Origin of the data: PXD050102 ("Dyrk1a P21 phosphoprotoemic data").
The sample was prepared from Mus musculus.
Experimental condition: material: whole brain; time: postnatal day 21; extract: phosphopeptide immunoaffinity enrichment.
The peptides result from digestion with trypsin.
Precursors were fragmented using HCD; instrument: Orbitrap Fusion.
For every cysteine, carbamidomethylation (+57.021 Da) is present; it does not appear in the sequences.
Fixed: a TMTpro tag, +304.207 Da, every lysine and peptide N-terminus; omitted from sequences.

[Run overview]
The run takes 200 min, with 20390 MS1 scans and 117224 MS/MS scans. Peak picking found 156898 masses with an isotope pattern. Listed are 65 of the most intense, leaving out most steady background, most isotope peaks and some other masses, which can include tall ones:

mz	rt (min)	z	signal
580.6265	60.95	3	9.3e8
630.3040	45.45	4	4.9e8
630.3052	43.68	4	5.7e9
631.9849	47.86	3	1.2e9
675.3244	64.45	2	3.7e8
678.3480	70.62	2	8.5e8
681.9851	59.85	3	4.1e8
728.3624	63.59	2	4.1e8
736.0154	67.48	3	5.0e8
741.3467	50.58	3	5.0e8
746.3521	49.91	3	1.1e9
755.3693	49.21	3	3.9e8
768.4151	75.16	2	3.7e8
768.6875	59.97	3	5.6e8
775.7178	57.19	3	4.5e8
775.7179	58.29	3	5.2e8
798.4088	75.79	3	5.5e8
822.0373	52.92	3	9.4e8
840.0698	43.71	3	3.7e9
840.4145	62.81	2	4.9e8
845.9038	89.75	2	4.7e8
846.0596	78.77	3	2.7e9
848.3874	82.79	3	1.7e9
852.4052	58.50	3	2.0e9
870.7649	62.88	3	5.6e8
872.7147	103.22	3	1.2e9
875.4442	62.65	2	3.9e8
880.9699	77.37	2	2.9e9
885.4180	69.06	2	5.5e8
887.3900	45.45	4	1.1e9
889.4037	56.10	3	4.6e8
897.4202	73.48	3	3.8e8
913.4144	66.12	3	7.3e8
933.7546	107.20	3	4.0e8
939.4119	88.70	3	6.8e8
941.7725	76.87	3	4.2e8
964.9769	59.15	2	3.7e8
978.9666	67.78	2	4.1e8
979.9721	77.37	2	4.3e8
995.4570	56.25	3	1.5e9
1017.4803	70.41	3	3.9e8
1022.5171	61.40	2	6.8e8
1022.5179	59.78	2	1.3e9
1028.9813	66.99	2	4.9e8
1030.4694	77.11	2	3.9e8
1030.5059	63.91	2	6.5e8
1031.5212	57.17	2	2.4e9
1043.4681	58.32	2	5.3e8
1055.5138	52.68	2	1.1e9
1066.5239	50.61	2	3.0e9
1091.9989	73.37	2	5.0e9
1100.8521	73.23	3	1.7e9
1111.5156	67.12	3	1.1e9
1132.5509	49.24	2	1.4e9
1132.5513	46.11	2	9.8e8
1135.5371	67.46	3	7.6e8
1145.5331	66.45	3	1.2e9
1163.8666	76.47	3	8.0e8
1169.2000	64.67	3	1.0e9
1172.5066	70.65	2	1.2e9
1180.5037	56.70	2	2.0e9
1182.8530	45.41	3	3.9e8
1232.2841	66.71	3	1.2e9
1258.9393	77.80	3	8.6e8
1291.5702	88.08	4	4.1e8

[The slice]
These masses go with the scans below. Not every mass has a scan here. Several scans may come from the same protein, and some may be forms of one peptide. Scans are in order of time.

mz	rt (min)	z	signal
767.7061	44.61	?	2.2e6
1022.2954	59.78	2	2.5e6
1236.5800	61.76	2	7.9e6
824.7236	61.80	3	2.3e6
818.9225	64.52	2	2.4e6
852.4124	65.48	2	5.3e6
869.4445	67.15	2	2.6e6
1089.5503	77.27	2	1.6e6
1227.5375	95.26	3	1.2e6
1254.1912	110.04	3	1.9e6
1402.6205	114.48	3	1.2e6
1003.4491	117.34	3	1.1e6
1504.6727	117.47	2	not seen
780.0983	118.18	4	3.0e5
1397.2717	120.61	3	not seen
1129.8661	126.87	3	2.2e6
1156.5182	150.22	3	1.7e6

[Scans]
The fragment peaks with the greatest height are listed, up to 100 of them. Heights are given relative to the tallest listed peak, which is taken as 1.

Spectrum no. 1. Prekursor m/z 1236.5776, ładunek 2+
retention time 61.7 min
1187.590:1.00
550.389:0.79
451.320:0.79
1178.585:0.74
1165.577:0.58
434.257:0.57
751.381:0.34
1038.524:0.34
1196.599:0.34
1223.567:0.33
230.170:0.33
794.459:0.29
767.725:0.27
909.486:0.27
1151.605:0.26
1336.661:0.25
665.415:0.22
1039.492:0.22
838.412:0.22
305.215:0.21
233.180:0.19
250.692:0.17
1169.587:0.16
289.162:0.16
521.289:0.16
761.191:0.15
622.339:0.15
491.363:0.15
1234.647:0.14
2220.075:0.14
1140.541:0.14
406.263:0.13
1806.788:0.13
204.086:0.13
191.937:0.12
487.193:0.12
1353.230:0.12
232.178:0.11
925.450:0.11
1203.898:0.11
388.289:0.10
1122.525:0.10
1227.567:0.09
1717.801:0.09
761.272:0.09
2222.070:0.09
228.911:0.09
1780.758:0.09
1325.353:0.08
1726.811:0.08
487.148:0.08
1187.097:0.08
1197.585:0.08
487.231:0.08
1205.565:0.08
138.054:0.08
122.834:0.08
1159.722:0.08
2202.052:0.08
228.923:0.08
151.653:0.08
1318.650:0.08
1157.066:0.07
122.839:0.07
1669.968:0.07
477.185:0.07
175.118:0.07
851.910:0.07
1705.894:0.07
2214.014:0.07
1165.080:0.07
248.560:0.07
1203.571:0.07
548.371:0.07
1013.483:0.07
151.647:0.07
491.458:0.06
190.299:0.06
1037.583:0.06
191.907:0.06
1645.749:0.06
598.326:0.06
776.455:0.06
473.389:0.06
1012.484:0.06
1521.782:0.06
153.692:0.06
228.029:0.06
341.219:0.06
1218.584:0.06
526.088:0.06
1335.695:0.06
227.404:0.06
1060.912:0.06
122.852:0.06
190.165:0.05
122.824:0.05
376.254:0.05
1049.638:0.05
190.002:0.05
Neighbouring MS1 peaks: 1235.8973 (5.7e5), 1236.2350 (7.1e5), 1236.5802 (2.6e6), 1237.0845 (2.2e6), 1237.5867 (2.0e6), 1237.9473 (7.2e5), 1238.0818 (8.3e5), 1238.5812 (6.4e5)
Assignments:
* 451.320 = y1
* 550.389 = y2
* 665.415 = y3
* 794.459 = y4
* 909.486 = y5
* 1038.524 = y6
* 1151.605 = y7
* 434.257 = b1
* 521.289 = b2
* 622.339 = b3
* 751.381 = b4
* 838.412 = b5
* 925.450 = b6
* 1039.492 = b7
* 1140.541 = b8
* 776.455 = y4-H2O
* 1234.647 = y8-H3PO4
* 1335.695 = y9-H3PO4
* 1122.525 = b8-H2O
* 1223.567 = b9-H3PO4
* 1336.661 = b10-H3PO4
* 406.263 = a1
* 1187.590 = parent-H3PO4^2
* 1227.567 = parent-H2O^2
* 305.215 = cleaved tag
Assignment: ESTESSNTT[Phospho]IEDEDVK (prob. 0.98)
From: Isoform 4 of Calcium/calmodulin-dependent protein kinase type II subunit delta (Camk2d, Q6PHZ2-5) (or a close relative)

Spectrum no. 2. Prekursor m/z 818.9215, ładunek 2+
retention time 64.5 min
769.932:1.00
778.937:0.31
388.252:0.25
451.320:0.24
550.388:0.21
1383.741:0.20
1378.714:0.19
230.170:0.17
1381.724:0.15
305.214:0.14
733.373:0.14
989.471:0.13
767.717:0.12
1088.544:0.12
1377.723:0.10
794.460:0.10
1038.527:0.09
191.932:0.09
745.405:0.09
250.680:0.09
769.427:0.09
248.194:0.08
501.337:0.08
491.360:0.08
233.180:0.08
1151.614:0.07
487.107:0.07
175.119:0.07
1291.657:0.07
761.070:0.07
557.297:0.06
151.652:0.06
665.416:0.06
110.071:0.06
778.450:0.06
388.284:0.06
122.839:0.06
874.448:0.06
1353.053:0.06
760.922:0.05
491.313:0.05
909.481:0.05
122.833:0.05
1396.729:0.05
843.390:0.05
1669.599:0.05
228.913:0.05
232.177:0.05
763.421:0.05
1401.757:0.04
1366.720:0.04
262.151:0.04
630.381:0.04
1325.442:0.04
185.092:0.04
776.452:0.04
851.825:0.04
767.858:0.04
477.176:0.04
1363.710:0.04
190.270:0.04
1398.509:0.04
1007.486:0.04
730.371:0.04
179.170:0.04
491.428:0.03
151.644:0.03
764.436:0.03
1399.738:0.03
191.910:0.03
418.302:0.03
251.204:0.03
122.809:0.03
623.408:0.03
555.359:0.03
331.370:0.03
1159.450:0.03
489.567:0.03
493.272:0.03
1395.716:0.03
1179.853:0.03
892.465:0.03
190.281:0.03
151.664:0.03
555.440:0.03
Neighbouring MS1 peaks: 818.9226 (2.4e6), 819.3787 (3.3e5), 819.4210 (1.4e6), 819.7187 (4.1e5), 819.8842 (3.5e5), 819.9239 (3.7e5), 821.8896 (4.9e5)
Against scan 1, the neutral mass is about 835.31 Da lighter. The peaks in common include scan 1's y1, y2, y3, y4, y5, y6 and y7.
Assignments:
* 451.320 = y1
* 550.388 = y2
* 665.416 = y3
* 794.460 = y4
* 909.481 = y5
* 1038.527 = y6
* 1151.614 = y7
* 843.390 = b4
* 776.452 = y4-H2O
* 892.465 = y5-NH3
* 501.337 = b2-H3PO4
* 630.381 = b3-H3PO4
* 745.405 = b4-H3PO4
* 874.448 = b5-H3PO4
* 989.471 = b6-H3PO4
* 1088.544 = b7-H3PO4
* 769.932 = parent-H3PO4^2
* 305.214 = cleaved tag
Assignment: T[Phospho]IEDEDVK (prob. 0.99)
From: Isoform 4 of Calcium/calmodulin-dependent protein kinase type II subunit delta (Camk2d, Q6PHZ2-5) (or a close relative)

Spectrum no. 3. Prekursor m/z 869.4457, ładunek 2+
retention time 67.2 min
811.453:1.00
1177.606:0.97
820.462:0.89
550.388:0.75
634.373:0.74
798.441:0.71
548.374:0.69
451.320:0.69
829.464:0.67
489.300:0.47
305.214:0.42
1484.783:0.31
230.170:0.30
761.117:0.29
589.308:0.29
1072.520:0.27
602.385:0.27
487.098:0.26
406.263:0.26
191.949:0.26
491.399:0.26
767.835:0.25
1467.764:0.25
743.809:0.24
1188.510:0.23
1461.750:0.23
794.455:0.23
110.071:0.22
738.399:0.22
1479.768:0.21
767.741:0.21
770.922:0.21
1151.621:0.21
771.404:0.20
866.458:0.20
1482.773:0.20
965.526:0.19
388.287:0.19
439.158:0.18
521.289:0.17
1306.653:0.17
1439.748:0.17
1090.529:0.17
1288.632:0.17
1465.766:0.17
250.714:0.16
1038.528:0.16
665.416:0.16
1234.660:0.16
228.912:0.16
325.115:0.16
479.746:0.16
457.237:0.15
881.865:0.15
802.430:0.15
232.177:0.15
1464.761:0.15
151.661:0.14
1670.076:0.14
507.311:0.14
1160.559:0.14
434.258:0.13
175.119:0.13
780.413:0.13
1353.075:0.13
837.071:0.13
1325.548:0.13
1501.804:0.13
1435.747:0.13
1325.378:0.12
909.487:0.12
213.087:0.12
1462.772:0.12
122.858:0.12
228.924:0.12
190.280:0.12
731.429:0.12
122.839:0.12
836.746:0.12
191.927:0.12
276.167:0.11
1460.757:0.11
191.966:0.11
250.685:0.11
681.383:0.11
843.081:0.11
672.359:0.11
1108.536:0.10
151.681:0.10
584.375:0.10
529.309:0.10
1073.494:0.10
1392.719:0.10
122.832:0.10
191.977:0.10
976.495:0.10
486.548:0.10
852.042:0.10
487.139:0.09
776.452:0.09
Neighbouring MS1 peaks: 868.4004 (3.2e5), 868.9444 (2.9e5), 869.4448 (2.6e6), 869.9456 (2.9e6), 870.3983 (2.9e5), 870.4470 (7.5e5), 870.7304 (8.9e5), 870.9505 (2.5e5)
Against scan 2, this peptide measures about 101.05 Da heavier. Shared peaks include scan 2's y1, y2, y3, y4, y5, y6 and y7.
Assignments:
* 451.320 = y1
* 550.388 = y2
* 665.416 = y3
* 794.455 = y4
* 909.487 = y5
* 1038.528 = y6
* 1151.621 = y7
* 406.263 = b1
* 1188.510 = b7
* 776.452 = y4-H2O
* 1234.660 = y8-H3PO4
* 489.300 = b2-H3PO4
* 602.385 = b3-H3PO4
* 731.429 = b4-H3PO4
* 1090.529 = b7-H3PO4
* 672.359 = a3
* 820.462 = parent-H3PO4^2
* 305.214 = cleaved tag
Assignment: TT[Phospho]IEDEDVK (prob. 0.99)
From: Isoform 4 of Calcium/calmodulin-dependent protein kinase type II subunit delta (Camk2d, Q6PHZ2-5) (or a close relative)

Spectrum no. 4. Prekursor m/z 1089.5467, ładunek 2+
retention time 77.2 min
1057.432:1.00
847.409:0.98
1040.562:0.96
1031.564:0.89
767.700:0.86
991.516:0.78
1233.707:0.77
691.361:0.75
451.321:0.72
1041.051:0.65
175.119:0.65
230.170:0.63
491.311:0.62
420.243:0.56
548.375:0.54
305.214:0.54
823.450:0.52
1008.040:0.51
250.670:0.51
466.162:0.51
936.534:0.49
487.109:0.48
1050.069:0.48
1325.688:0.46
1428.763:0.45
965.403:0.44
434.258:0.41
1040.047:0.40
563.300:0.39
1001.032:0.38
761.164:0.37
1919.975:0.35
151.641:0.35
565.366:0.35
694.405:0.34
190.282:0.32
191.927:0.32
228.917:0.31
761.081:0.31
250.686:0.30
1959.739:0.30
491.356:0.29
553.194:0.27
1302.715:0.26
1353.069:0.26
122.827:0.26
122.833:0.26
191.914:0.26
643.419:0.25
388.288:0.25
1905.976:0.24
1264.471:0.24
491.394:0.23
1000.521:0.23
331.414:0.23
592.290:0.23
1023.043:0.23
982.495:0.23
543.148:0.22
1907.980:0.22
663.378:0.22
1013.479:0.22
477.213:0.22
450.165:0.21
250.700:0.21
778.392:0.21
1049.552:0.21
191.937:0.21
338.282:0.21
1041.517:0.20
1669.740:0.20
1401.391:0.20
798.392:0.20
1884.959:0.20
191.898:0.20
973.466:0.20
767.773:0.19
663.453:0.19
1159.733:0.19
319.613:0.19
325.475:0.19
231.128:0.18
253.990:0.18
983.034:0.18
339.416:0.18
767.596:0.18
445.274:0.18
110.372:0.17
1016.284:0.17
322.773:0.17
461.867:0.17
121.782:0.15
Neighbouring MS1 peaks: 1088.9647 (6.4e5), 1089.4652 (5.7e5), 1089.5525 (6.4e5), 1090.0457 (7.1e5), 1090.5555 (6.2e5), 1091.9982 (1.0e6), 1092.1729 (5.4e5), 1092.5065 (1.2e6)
Assignments:
* 451.321 = y1
* 565.366 = y2
* 694.405 = y3
* 823.450 = y4
* 936.534 = y5
* 1233.707 = y8
* 434.258 = b1
* 563.300 = b2
* 691.361 = b3
* 778.392 = b4
* 1302.715 = y9-H3PO4
* 847.409 = b5-H3PO4
* 1040.562 = parent-H3PO4^2
* 305.214 = cleaved tag
Assignment: EEQSS[Phospho]PSLLEENK (prob. 0.98)
From: AT-rich interactive domain-containing protein 4B (Arid4b, A2CG63)

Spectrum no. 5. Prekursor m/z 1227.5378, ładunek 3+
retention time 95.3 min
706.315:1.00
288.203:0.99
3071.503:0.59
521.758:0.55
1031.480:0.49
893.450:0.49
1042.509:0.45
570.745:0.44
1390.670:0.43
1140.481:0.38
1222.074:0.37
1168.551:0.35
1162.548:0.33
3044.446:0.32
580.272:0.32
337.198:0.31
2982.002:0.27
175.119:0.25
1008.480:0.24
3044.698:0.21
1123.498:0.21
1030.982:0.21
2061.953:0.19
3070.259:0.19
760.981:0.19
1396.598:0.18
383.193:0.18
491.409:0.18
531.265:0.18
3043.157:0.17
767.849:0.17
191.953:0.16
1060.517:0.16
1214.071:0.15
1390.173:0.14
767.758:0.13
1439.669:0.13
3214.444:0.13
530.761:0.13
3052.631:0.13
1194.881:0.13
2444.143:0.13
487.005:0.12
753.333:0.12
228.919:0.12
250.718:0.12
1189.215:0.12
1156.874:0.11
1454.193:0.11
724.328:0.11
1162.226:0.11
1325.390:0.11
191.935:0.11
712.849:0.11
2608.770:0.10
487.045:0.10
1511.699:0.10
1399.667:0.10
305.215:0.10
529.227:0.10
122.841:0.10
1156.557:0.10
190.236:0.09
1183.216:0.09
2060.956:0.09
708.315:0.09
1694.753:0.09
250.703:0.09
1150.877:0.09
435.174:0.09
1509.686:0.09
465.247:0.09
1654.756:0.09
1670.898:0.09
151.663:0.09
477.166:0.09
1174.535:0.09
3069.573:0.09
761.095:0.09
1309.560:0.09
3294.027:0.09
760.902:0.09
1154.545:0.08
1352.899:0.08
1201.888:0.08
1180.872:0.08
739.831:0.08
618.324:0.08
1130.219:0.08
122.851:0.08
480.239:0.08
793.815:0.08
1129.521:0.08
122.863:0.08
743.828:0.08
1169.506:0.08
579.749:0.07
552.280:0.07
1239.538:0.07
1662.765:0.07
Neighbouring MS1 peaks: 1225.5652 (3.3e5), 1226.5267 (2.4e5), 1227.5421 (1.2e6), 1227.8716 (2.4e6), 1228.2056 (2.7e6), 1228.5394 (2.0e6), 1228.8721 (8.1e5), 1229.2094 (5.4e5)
Assignments:
* 175.119 = y1
* 288.203 = y2
* 618.324 = y5
* 893.450 = y7
* 1008.480 = y8
* 1123.498 = y9
* 1309.560 = y11
* 1396.598 = y12
* 1509.686 = y13
* 1694.753 = y15
* 2060.956 = y19
* 1030.982 = y19^2
* 465.247 = b1
* 580.272 = b2
* 529.227 = b6^2
* 579.749 = b7^2
* 1390.173 = y26-H3PO4^2
* 706.315 = b4-H3PO4
* 480.239 = b6-H3PO4^2
* 1060.517 = b7-H3PO4
* 1140.481 = b7-H2O
* 530.761 = b7-H3PO4^2
* 570.745 = b7-H2O^2
* 552.280 = a2
* 1194.881 = parent-H3PO4^3
* 383.193 = int(TPPS)
* 305.215 = cleaved tag
* 1031.480 = y19^2 isotope
* 1390.670 = y26-H3PO4^2 isotope
* 2061.953 = y19 isotope
Assignment: CDGS[Phospho]PRTPPST[Phospho]PPATANLSADDDFQNTDLR (prob. 0.70); CDGS[Phospho]PRTPPS[Phospho]TPPATANLSADDDFQNTDLR (prob. 0.20)
From: Deoxynucleoside triphosphate triphosphohydrolase SAMHD1 (Samhd1, Q60710)

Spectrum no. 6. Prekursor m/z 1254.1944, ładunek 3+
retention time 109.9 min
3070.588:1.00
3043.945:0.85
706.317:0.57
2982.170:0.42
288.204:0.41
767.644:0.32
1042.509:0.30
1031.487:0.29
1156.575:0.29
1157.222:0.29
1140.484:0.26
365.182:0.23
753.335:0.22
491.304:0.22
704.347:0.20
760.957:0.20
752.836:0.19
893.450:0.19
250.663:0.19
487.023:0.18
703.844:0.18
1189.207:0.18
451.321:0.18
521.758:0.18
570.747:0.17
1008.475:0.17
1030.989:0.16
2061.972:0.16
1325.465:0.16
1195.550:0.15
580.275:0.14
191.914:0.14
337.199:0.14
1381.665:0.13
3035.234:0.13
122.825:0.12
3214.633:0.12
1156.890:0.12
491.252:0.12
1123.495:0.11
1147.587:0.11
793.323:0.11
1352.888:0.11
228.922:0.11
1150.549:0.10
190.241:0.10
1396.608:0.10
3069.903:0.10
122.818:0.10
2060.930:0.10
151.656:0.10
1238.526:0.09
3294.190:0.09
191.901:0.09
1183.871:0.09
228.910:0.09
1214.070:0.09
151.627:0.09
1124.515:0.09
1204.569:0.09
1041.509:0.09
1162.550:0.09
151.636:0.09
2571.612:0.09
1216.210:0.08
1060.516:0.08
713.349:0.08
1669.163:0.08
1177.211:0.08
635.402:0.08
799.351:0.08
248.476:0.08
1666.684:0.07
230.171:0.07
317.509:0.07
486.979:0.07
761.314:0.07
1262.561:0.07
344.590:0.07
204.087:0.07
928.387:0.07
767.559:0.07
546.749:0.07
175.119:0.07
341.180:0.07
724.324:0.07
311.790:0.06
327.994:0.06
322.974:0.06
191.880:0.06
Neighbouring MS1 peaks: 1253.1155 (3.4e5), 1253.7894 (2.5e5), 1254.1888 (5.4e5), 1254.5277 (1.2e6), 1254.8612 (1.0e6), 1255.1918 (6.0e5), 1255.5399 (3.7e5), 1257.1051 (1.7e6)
Assignments:
* 175.119 = y1
* 288.204 = y2
* 893.450 = y7
* 1008.475 = y8
* 1123.495 = y9
* 1238.526 = y10
* 1396.608 = y12
* 2060.930 = y19
* 1030.989 = y19^2
* 580.275 = b2
* 365.182 = y6-NH3^2
* 706.317 = b4-H3PO4
* 1140.484 = b7-H3PO4
* 570.747 = b7-H3PO4^2
* 1031.487 = y19^2 isotope
Assignment: CDGS[Phospho]PRT[Phospho]PPST[Phospho]PPATANLSADDDFQNTDLR (prob. 0.55); CDGS[Phospho]PRT[Phospho]PPS[Phospho]TPPATANLSADDDFQNTDLR (prob. 0.15); CDGSPRT[Phospho]PPS[Phospho]T[Phospho]PPATANLSADDDFQNTDLR (prob. 0.05); something else (prob. 0.25)
From: Deoxynucleoside triphosphate triphosphohydrolase SAMHD1 (Samhd1, Q60710), if the peptide is right

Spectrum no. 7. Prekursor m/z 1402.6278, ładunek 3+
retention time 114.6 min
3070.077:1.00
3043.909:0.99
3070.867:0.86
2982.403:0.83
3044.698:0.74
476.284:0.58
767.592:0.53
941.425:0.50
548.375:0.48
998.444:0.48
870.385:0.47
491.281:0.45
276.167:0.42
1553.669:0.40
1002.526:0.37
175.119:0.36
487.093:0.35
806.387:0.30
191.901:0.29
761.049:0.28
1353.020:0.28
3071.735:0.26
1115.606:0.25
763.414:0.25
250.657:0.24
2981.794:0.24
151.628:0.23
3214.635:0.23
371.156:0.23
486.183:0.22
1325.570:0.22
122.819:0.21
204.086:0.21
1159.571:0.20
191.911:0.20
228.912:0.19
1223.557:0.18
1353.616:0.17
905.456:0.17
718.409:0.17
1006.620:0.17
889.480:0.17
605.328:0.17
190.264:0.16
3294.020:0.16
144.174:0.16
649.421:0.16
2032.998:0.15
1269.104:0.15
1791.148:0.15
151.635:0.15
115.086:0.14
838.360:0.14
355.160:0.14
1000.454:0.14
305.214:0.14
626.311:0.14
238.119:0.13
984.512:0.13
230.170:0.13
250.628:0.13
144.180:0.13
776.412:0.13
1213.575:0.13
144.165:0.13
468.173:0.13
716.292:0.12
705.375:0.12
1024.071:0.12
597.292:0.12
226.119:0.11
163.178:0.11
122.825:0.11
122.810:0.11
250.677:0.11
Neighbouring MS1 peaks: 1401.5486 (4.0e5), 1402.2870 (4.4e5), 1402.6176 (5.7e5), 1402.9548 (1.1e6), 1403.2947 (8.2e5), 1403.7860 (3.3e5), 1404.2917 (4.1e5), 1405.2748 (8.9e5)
Assignments:
* 175.119 = y1
* 276.167 = y2
* 476.284 = y4
* 605.328 = y5
* 718.409 = y6
* 1213.575 = y10
* 626.311 = b3
* 870.385 = b5
* 941.425 = b6
* 998.444 = b7
* 1223.557 = b9
* 1553.669 = b12
* 1002.526 = y9-H3PO4
* 1115.606 = y10-H3PO4
* 806.387 = b5-CH4SO
* 226.119 = int(AGP)
* 355.160 = int(PQE)
* 371.156 = int(PSAD)
* 486.183 = int(PSADD)
* 305.214 = cleaved tag
Assignment: SM[Oxidation]SEDAGPQESNPSADDFTSESTSDVLNTS[Phospho]LETVTR as its M+1 isotope (prob. 0.55); SM[Oxidation]SEDAGPQESNPSADDFTSESTSDVLNT[Phospho]SLETVTR as its M+1 isotope (prob. 0.30)
From: Late secretory pathway protein AVL9 homolog (Avl9, Q80U56)

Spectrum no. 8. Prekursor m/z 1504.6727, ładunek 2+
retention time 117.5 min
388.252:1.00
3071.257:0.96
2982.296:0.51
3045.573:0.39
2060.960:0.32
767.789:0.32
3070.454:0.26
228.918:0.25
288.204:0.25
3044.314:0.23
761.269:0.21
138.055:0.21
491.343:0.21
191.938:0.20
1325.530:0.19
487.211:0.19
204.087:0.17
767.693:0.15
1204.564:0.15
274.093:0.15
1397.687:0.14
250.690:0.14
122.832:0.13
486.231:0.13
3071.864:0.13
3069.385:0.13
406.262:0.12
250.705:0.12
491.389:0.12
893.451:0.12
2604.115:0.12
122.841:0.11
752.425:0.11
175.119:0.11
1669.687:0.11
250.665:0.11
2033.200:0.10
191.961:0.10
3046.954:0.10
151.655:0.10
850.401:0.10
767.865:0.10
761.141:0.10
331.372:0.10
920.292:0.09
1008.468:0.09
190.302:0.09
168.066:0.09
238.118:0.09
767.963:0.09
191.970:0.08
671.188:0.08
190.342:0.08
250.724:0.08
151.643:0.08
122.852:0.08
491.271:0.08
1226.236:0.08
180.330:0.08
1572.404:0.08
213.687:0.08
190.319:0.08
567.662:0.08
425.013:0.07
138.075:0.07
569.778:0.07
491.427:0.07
Assignments:
* 175.119 = y1
* 288.204 = y2
* 893.451 = y7
* 2060.960 = y19
* 486.231 = b1
* 850.401 = b5-H3PO4
Assignment: T[Phospho]PPST[Phospho]PPATANLSADDDFQNTDLR (prob. 0.65); T[Phospho]PPS[Phospho]TPPATANLSADDDFQNTDLR (prob. 0.15); TPPS[Phospho]T[Phospho]PPATANLSADDDFQNTDLR (prob. 0.05)
From: Deoxynucleoside triphosphate triphosphohydrolase SAMHD1 (Samhd1, Q60710)

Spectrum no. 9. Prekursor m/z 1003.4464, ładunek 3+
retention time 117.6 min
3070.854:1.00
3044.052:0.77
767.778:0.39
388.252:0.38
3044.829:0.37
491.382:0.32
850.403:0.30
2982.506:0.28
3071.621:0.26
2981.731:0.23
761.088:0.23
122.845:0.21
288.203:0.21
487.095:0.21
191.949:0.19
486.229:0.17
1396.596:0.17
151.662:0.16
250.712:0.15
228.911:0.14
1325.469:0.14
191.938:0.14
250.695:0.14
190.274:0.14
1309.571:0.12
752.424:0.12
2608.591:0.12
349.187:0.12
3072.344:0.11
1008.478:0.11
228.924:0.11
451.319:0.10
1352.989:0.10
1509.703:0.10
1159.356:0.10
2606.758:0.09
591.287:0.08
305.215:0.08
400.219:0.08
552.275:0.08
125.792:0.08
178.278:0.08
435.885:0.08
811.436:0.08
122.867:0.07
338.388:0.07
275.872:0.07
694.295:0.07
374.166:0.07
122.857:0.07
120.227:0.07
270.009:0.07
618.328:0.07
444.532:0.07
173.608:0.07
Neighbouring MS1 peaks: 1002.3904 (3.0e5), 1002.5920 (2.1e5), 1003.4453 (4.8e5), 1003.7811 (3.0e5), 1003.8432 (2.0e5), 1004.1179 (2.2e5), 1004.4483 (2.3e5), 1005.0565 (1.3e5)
Assignments:
* 288.203 = y2
* 618.328 = y5
* 1008.478 = y8
* 1309.571 = y11
* 1396.596 = y12
* 1509.703 = y13
* 486.229 = b1
* 850.403 = b5-H3PO4
* 305.215 = cleaved tag
Assignment: T[Phospho]PPST[Phospho]PPATANLSADDDFQNTDLR (prob. 0.70); T[Phospho]PPS[Phospho]TPPATANLSADDDFQNTDLR (prob. 0.15); something else (prob. 0.15)
From: Deoxynucleoside triphosphate triphosphohydrolase SAMHD1 (Samhd1, Q60710)

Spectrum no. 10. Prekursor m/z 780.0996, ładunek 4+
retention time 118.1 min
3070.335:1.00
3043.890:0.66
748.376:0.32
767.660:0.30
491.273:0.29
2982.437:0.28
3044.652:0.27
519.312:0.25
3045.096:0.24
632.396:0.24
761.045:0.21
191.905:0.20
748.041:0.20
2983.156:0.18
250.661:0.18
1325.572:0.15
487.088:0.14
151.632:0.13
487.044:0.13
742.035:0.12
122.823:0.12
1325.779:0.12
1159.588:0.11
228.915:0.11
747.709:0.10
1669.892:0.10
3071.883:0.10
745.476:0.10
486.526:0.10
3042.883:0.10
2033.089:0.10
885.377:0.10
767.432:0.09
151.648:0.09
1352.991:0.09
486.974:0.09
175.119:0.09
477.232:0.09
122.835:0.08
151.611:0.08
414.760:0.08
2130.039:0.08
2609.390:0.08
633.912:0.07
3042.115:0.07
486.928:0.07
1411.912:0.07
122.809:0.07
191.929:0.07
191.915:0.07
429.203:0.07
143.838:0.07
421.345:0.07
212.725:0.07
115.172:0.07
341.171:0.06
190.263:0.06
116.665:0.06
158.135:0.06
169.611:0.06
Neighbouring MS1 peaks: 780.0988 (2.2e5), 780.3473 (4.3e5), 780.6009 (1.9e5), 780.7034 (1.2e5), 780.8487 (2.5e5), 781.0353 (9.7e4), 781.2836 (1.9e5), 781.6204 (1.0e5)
Assignments: no assignments
Assignment: no peptide assigned

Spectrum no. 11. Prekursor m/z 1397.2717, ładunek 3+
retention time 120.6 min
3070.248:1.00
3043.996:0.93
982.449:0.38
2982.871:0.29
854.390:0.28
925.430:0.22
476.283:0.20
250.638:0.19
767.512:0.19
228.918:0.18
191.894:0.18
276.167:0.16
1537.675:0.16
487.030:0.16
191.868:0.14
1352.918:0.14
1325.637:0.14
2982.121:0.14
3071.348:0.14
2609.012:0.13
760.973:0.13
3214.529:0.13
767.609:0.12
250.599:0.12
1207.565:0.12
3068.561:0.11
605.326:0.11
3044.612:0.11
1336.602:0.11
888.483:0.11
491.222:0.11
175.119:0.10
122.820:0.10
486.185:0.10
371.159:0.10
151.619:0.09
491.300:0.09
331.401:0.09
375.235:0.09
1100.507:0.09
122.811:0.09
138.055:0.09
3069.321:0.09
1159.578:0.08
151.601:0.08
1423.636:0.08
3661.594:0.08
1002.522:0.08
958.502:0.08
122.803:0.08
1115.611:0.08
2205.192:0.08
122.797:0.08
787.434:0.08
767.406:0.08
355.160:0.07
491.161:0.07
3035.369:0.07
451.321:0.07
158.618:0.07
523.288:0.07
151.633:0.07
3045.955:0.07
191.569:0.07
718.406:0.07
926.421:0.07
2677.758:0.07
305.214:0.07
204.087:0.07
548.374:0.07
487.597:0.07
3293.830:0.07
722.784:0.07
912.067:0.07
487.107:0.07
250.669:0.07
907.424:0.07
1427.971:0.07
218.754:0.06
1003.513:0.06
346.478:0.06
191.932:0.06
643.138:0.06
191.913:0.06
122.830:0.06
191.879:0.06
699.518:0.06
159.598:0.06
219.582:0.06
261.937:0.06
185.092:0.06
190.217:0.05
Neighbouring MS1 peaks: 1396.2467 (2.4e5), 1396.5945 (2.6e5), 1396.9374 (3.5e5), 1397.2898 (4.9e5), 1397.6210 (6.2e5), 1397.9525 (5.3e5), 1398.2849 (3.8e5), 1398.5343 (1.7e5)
Assignments:
* 175.119 = y1
* 276.167 = y2
* 375.235 = y3
* 476.283 = y4
* 605.326 = y5
* 718.406 = y6
* 1100.507 = y9
* 523.288 = b2
* 854.390 = b5
* 925.430 = b6
* 982.449 = b7
* 1207.565 = b9
* 1336.602 = b10
* 1423.636 = b11
* 1537.675 = b12
* 787.434 = y7-H3PO4
* 888.483 = y8-H3PO4
* 1002.522 = y9-H3PO4
* 1115.611 = y10-H3PO4
* 907.424 = b6-H2O
* 3071.348 = b27-H2O
* 355.160 = int(PQE)
* 371.159 = int(PSAD)
* 486.185 = int(PSADD)
* 305.214 = cleaved tag
Assignment: SMSEDAGPQESNPSADDFTSESTSDVLNTS[Phospho]LETVTR as its M+1 isotope (prob. 0.95)
From: Late secretory pathway protein AVL9 homolog (Avl9, Q80U56)

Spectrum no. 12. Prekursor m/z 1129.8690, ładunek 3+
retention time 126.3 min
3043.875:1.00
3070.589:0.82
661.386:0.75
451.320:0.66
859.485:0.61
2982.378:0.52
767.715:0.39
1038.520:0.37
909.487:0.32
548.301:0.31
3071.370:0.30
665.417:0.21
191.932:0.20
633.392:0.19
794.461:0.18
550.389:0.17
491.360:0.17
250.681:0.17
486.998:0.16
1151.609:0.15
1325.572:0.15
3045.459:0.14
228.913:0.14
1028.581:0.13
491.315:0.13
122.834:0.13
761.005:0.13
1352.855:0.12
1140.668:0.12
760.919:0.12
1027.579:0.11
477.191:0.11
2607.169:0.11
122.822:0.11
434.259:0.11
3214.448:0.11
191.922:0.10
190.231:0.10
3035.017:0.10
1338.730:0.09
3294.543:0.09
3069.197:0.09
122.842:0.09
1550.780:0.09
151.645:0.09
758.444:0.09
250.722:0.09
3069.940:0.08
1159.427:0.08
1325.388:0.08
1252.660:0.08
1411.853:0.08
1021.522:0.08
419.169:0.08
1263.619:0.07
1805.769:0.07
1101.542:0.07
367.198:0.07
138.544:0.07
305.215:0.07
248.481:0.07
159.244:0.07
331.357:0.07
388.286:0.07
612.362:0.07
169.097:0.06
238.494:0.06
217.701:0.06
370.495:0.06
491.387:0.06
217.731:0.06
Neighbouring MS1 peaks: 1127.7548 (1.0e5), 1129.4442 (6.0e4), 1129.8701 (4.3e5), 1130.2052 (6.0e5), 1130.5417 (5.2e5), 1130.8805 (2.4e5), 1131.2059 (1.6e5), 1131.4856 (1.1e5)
Assignments:
* 451.320 = y1
* 550.389 = y2
* 665.417 = y3
* 794.461 = y4
* 909.487 = y5
* 1038.520 = y6
* 1151.609 = y7
* 1252.660 = y8
* 434.259 = b1
* 548.301 = b2
* 661.386 = b3
* 758.444 = b4
* 859.485 = b5
* 1027.579 = b7
* 1140.668 = b8
* 1338.730 = b10-H3PO4
* 633.392 = a3
* 367.198 = int(PTPA)
* 305.215 = cleaved tag
* 1028.581 = b7 isotope
Assignment: ENIPTPALES[Phospho]TES[Phospho]SNTTIEDEDVK (prob. 0.25); ENIPTPALES[Phospho]TESS[Phospho]NTTIEDEDVK (prob. 0.20); ENIPTPALESTES[Phospho]S[Phospho]NTTIEDEDVK (prob. 0.10); ENIPTPALES[Phospho]T[Phospho]ESSNTTIEDEDVK (prob. 0.10); something else (prob. 0.35)
From: a variant or close relative of Isoform 4 of Calcium/calmodulin-dependent protein kinase type II subunit delta (Camk2d, Q6PHZ2-5), if the peptide is right

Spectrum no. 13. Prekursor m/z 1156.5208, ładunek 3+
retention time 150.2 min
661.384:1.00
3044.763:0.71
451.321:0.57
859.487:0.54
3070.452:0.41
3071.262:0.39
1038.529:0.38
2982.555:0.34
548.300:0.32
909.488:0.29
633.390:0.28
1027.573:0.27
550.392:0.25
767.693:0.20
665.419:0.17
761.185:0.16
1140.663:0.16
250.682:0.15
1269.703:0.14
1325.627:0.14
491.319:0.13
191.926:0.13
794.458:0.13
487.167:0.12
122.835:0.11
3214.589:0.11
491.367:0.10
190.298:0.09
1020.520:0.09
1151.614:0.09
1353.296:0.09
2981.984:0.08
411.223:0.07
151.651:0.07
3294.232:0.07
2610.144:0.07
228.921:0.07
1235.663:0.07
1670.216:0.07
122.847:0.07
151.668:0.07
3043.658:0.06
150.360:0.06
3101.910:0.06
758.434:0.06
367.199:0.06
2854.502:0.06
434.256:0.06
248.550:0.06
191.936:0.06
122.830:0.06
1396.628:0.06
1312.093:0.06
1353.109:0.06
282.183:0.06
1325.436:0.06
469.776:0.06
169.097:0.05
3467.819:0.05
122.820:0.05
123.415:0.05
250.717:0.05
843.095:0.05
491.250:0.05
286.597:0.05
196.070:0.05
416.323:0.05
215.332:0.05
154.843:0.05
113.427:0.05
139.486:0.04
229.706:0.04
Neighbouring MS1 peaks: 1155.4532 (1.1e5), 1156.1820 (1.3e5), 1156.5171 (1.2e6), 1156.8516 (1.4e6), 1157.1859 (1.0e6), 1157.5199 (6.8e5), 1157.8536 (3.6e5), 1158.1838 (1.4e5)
Assignments:
* 451.321 = y1
* 550.392 = y2
* 665.419 = y3
* 794.458 = y4
* 909.488 = y5
* 1038.529 = y6
* 1151.614 = y7
* 434.256 = b1
* 548.300 = b2
* 661.384 = b3
* 758.434 = b4
* 859.487 = b5
* 1027.573 = b7
* 1140.663 = b8
* 1269.703 = b9
* 1020.520 = y6-H2O
* 633.390 = a3
* 169.097 = int(PA)
* 282.183 = int(PAL)
* 367.199 = int(PTPA)
* 411.223 = int(PALE)
Assignment: ENIPTPALES[Phospho]TES[Phospho]S[Phospho]NTTIEDEDVK (prob. 0.10); ENIPTPALESTES[Phospho]S[Phospho]NT[Phospho]TIEDEDVK (prob. 0.10); ENIPTPALEST[Phospho]ES[Phospho]S[Phospho]NTTIEDEDVK (prob. 0.10); ENIPTPALES[Phospho]TES[Phospho]SNT[Phospho]TIEDEDVK (prob. 0.05); something else (prob. 0.65)
From: a variant or close relative of Isoform 4 of Calcium/calmodulin-dependent protein kinase type II subunit delta (Camk2d, Q6PHZ2-5), if the peptide is right

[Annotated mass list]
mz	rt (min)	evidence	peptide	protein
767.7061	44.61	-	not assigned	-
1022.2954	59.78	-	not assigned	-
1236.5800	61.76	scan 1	ESTESSNTT[Phospho]IEDEDVK	Camk2d (or a close relative)
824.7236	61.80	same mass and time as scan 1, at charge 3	ESTESSNTT[Phospho]IEDEDVK	Camk2d (or a close relative)
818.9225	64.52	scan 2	T[Phospho]IEDEDVK	Camk2d (or a close relative)
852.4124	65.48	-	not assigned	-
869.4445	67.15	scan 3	TT[Phospho]IEDEDVK	Camk2d (or a close relative)
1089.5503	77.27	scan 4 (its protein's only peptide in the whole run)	EEQSS[Phospho]PSLLEENK	Arid4b (rests on one peptide)
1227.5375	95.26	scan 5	CDGS[Phospho]PRTPPST[Phospho]PPATANLSADDDFQNTDLR (site uncertain)	Samhd1
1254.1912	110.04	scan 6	CDGS[Phospho]PRT[Phospho]PPST[Phospho]PPATANLSADDDFQNTDLR (uncertain)	Samhd1, if the peptide is right
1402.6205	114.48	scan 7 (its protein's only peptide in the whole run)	SM[Oxidation]SEDAGPQESNPSADDFTSESTSDVLNTS[Phospho]LETVTR as its M+1 isotope (site uncertain)	Avl9 (rests on one peptide)
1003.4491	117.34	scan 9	T[Phospho]PPST[Phospho]PPATANLSADDDFQNTDLR (site uncertain)	Samhd1
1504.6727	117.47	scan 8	T[Phospho]PPST[Phospho]PPATANLSADDDFQNTDLR (site uncertain)	Samhd1
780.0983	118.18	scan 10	not assigned	-
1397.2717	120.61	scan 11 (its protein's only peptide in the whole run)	SMSEDAGPQESNPSADDFTSESTSDVLNTS[Phospho]LETVTR as its M+1 isotope	Avl9 (rests on one peptide)
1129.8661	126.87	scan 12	ENIPTPALES[Phospho]TES[Phospho]SNTTIEDEDVK (only a guess)	a variant or close relative of Camk2d, if the peptide is right
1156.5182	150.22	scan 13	ENIPTPALES[Phospho]TES[Phospho]S[Phospho]NTTIEDEDVK (only a guess)	a variant or close relative of Camk2d, if the peptide is right

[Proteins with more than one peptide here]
- Scans 1, 2 and 3: 3 peptides of Isoform 4 of Calcium/calmodulin-dependent protein kinase type II subunit delta (Camk2d, Q6PHZ2-5). These scans cover residues 363-378 of its 512 residues. Each could also come from a close relative. Scans 12 and 13 may belong here too.
- Scans 5, 8 and 9: 2 peptides of Deoxynucleoside triphosphate triphosphohydrolase SAMHD1 (Samhd1, Q60710). These scans cover residues 46-75 of its 658 residues. Scan 6 may belong here too.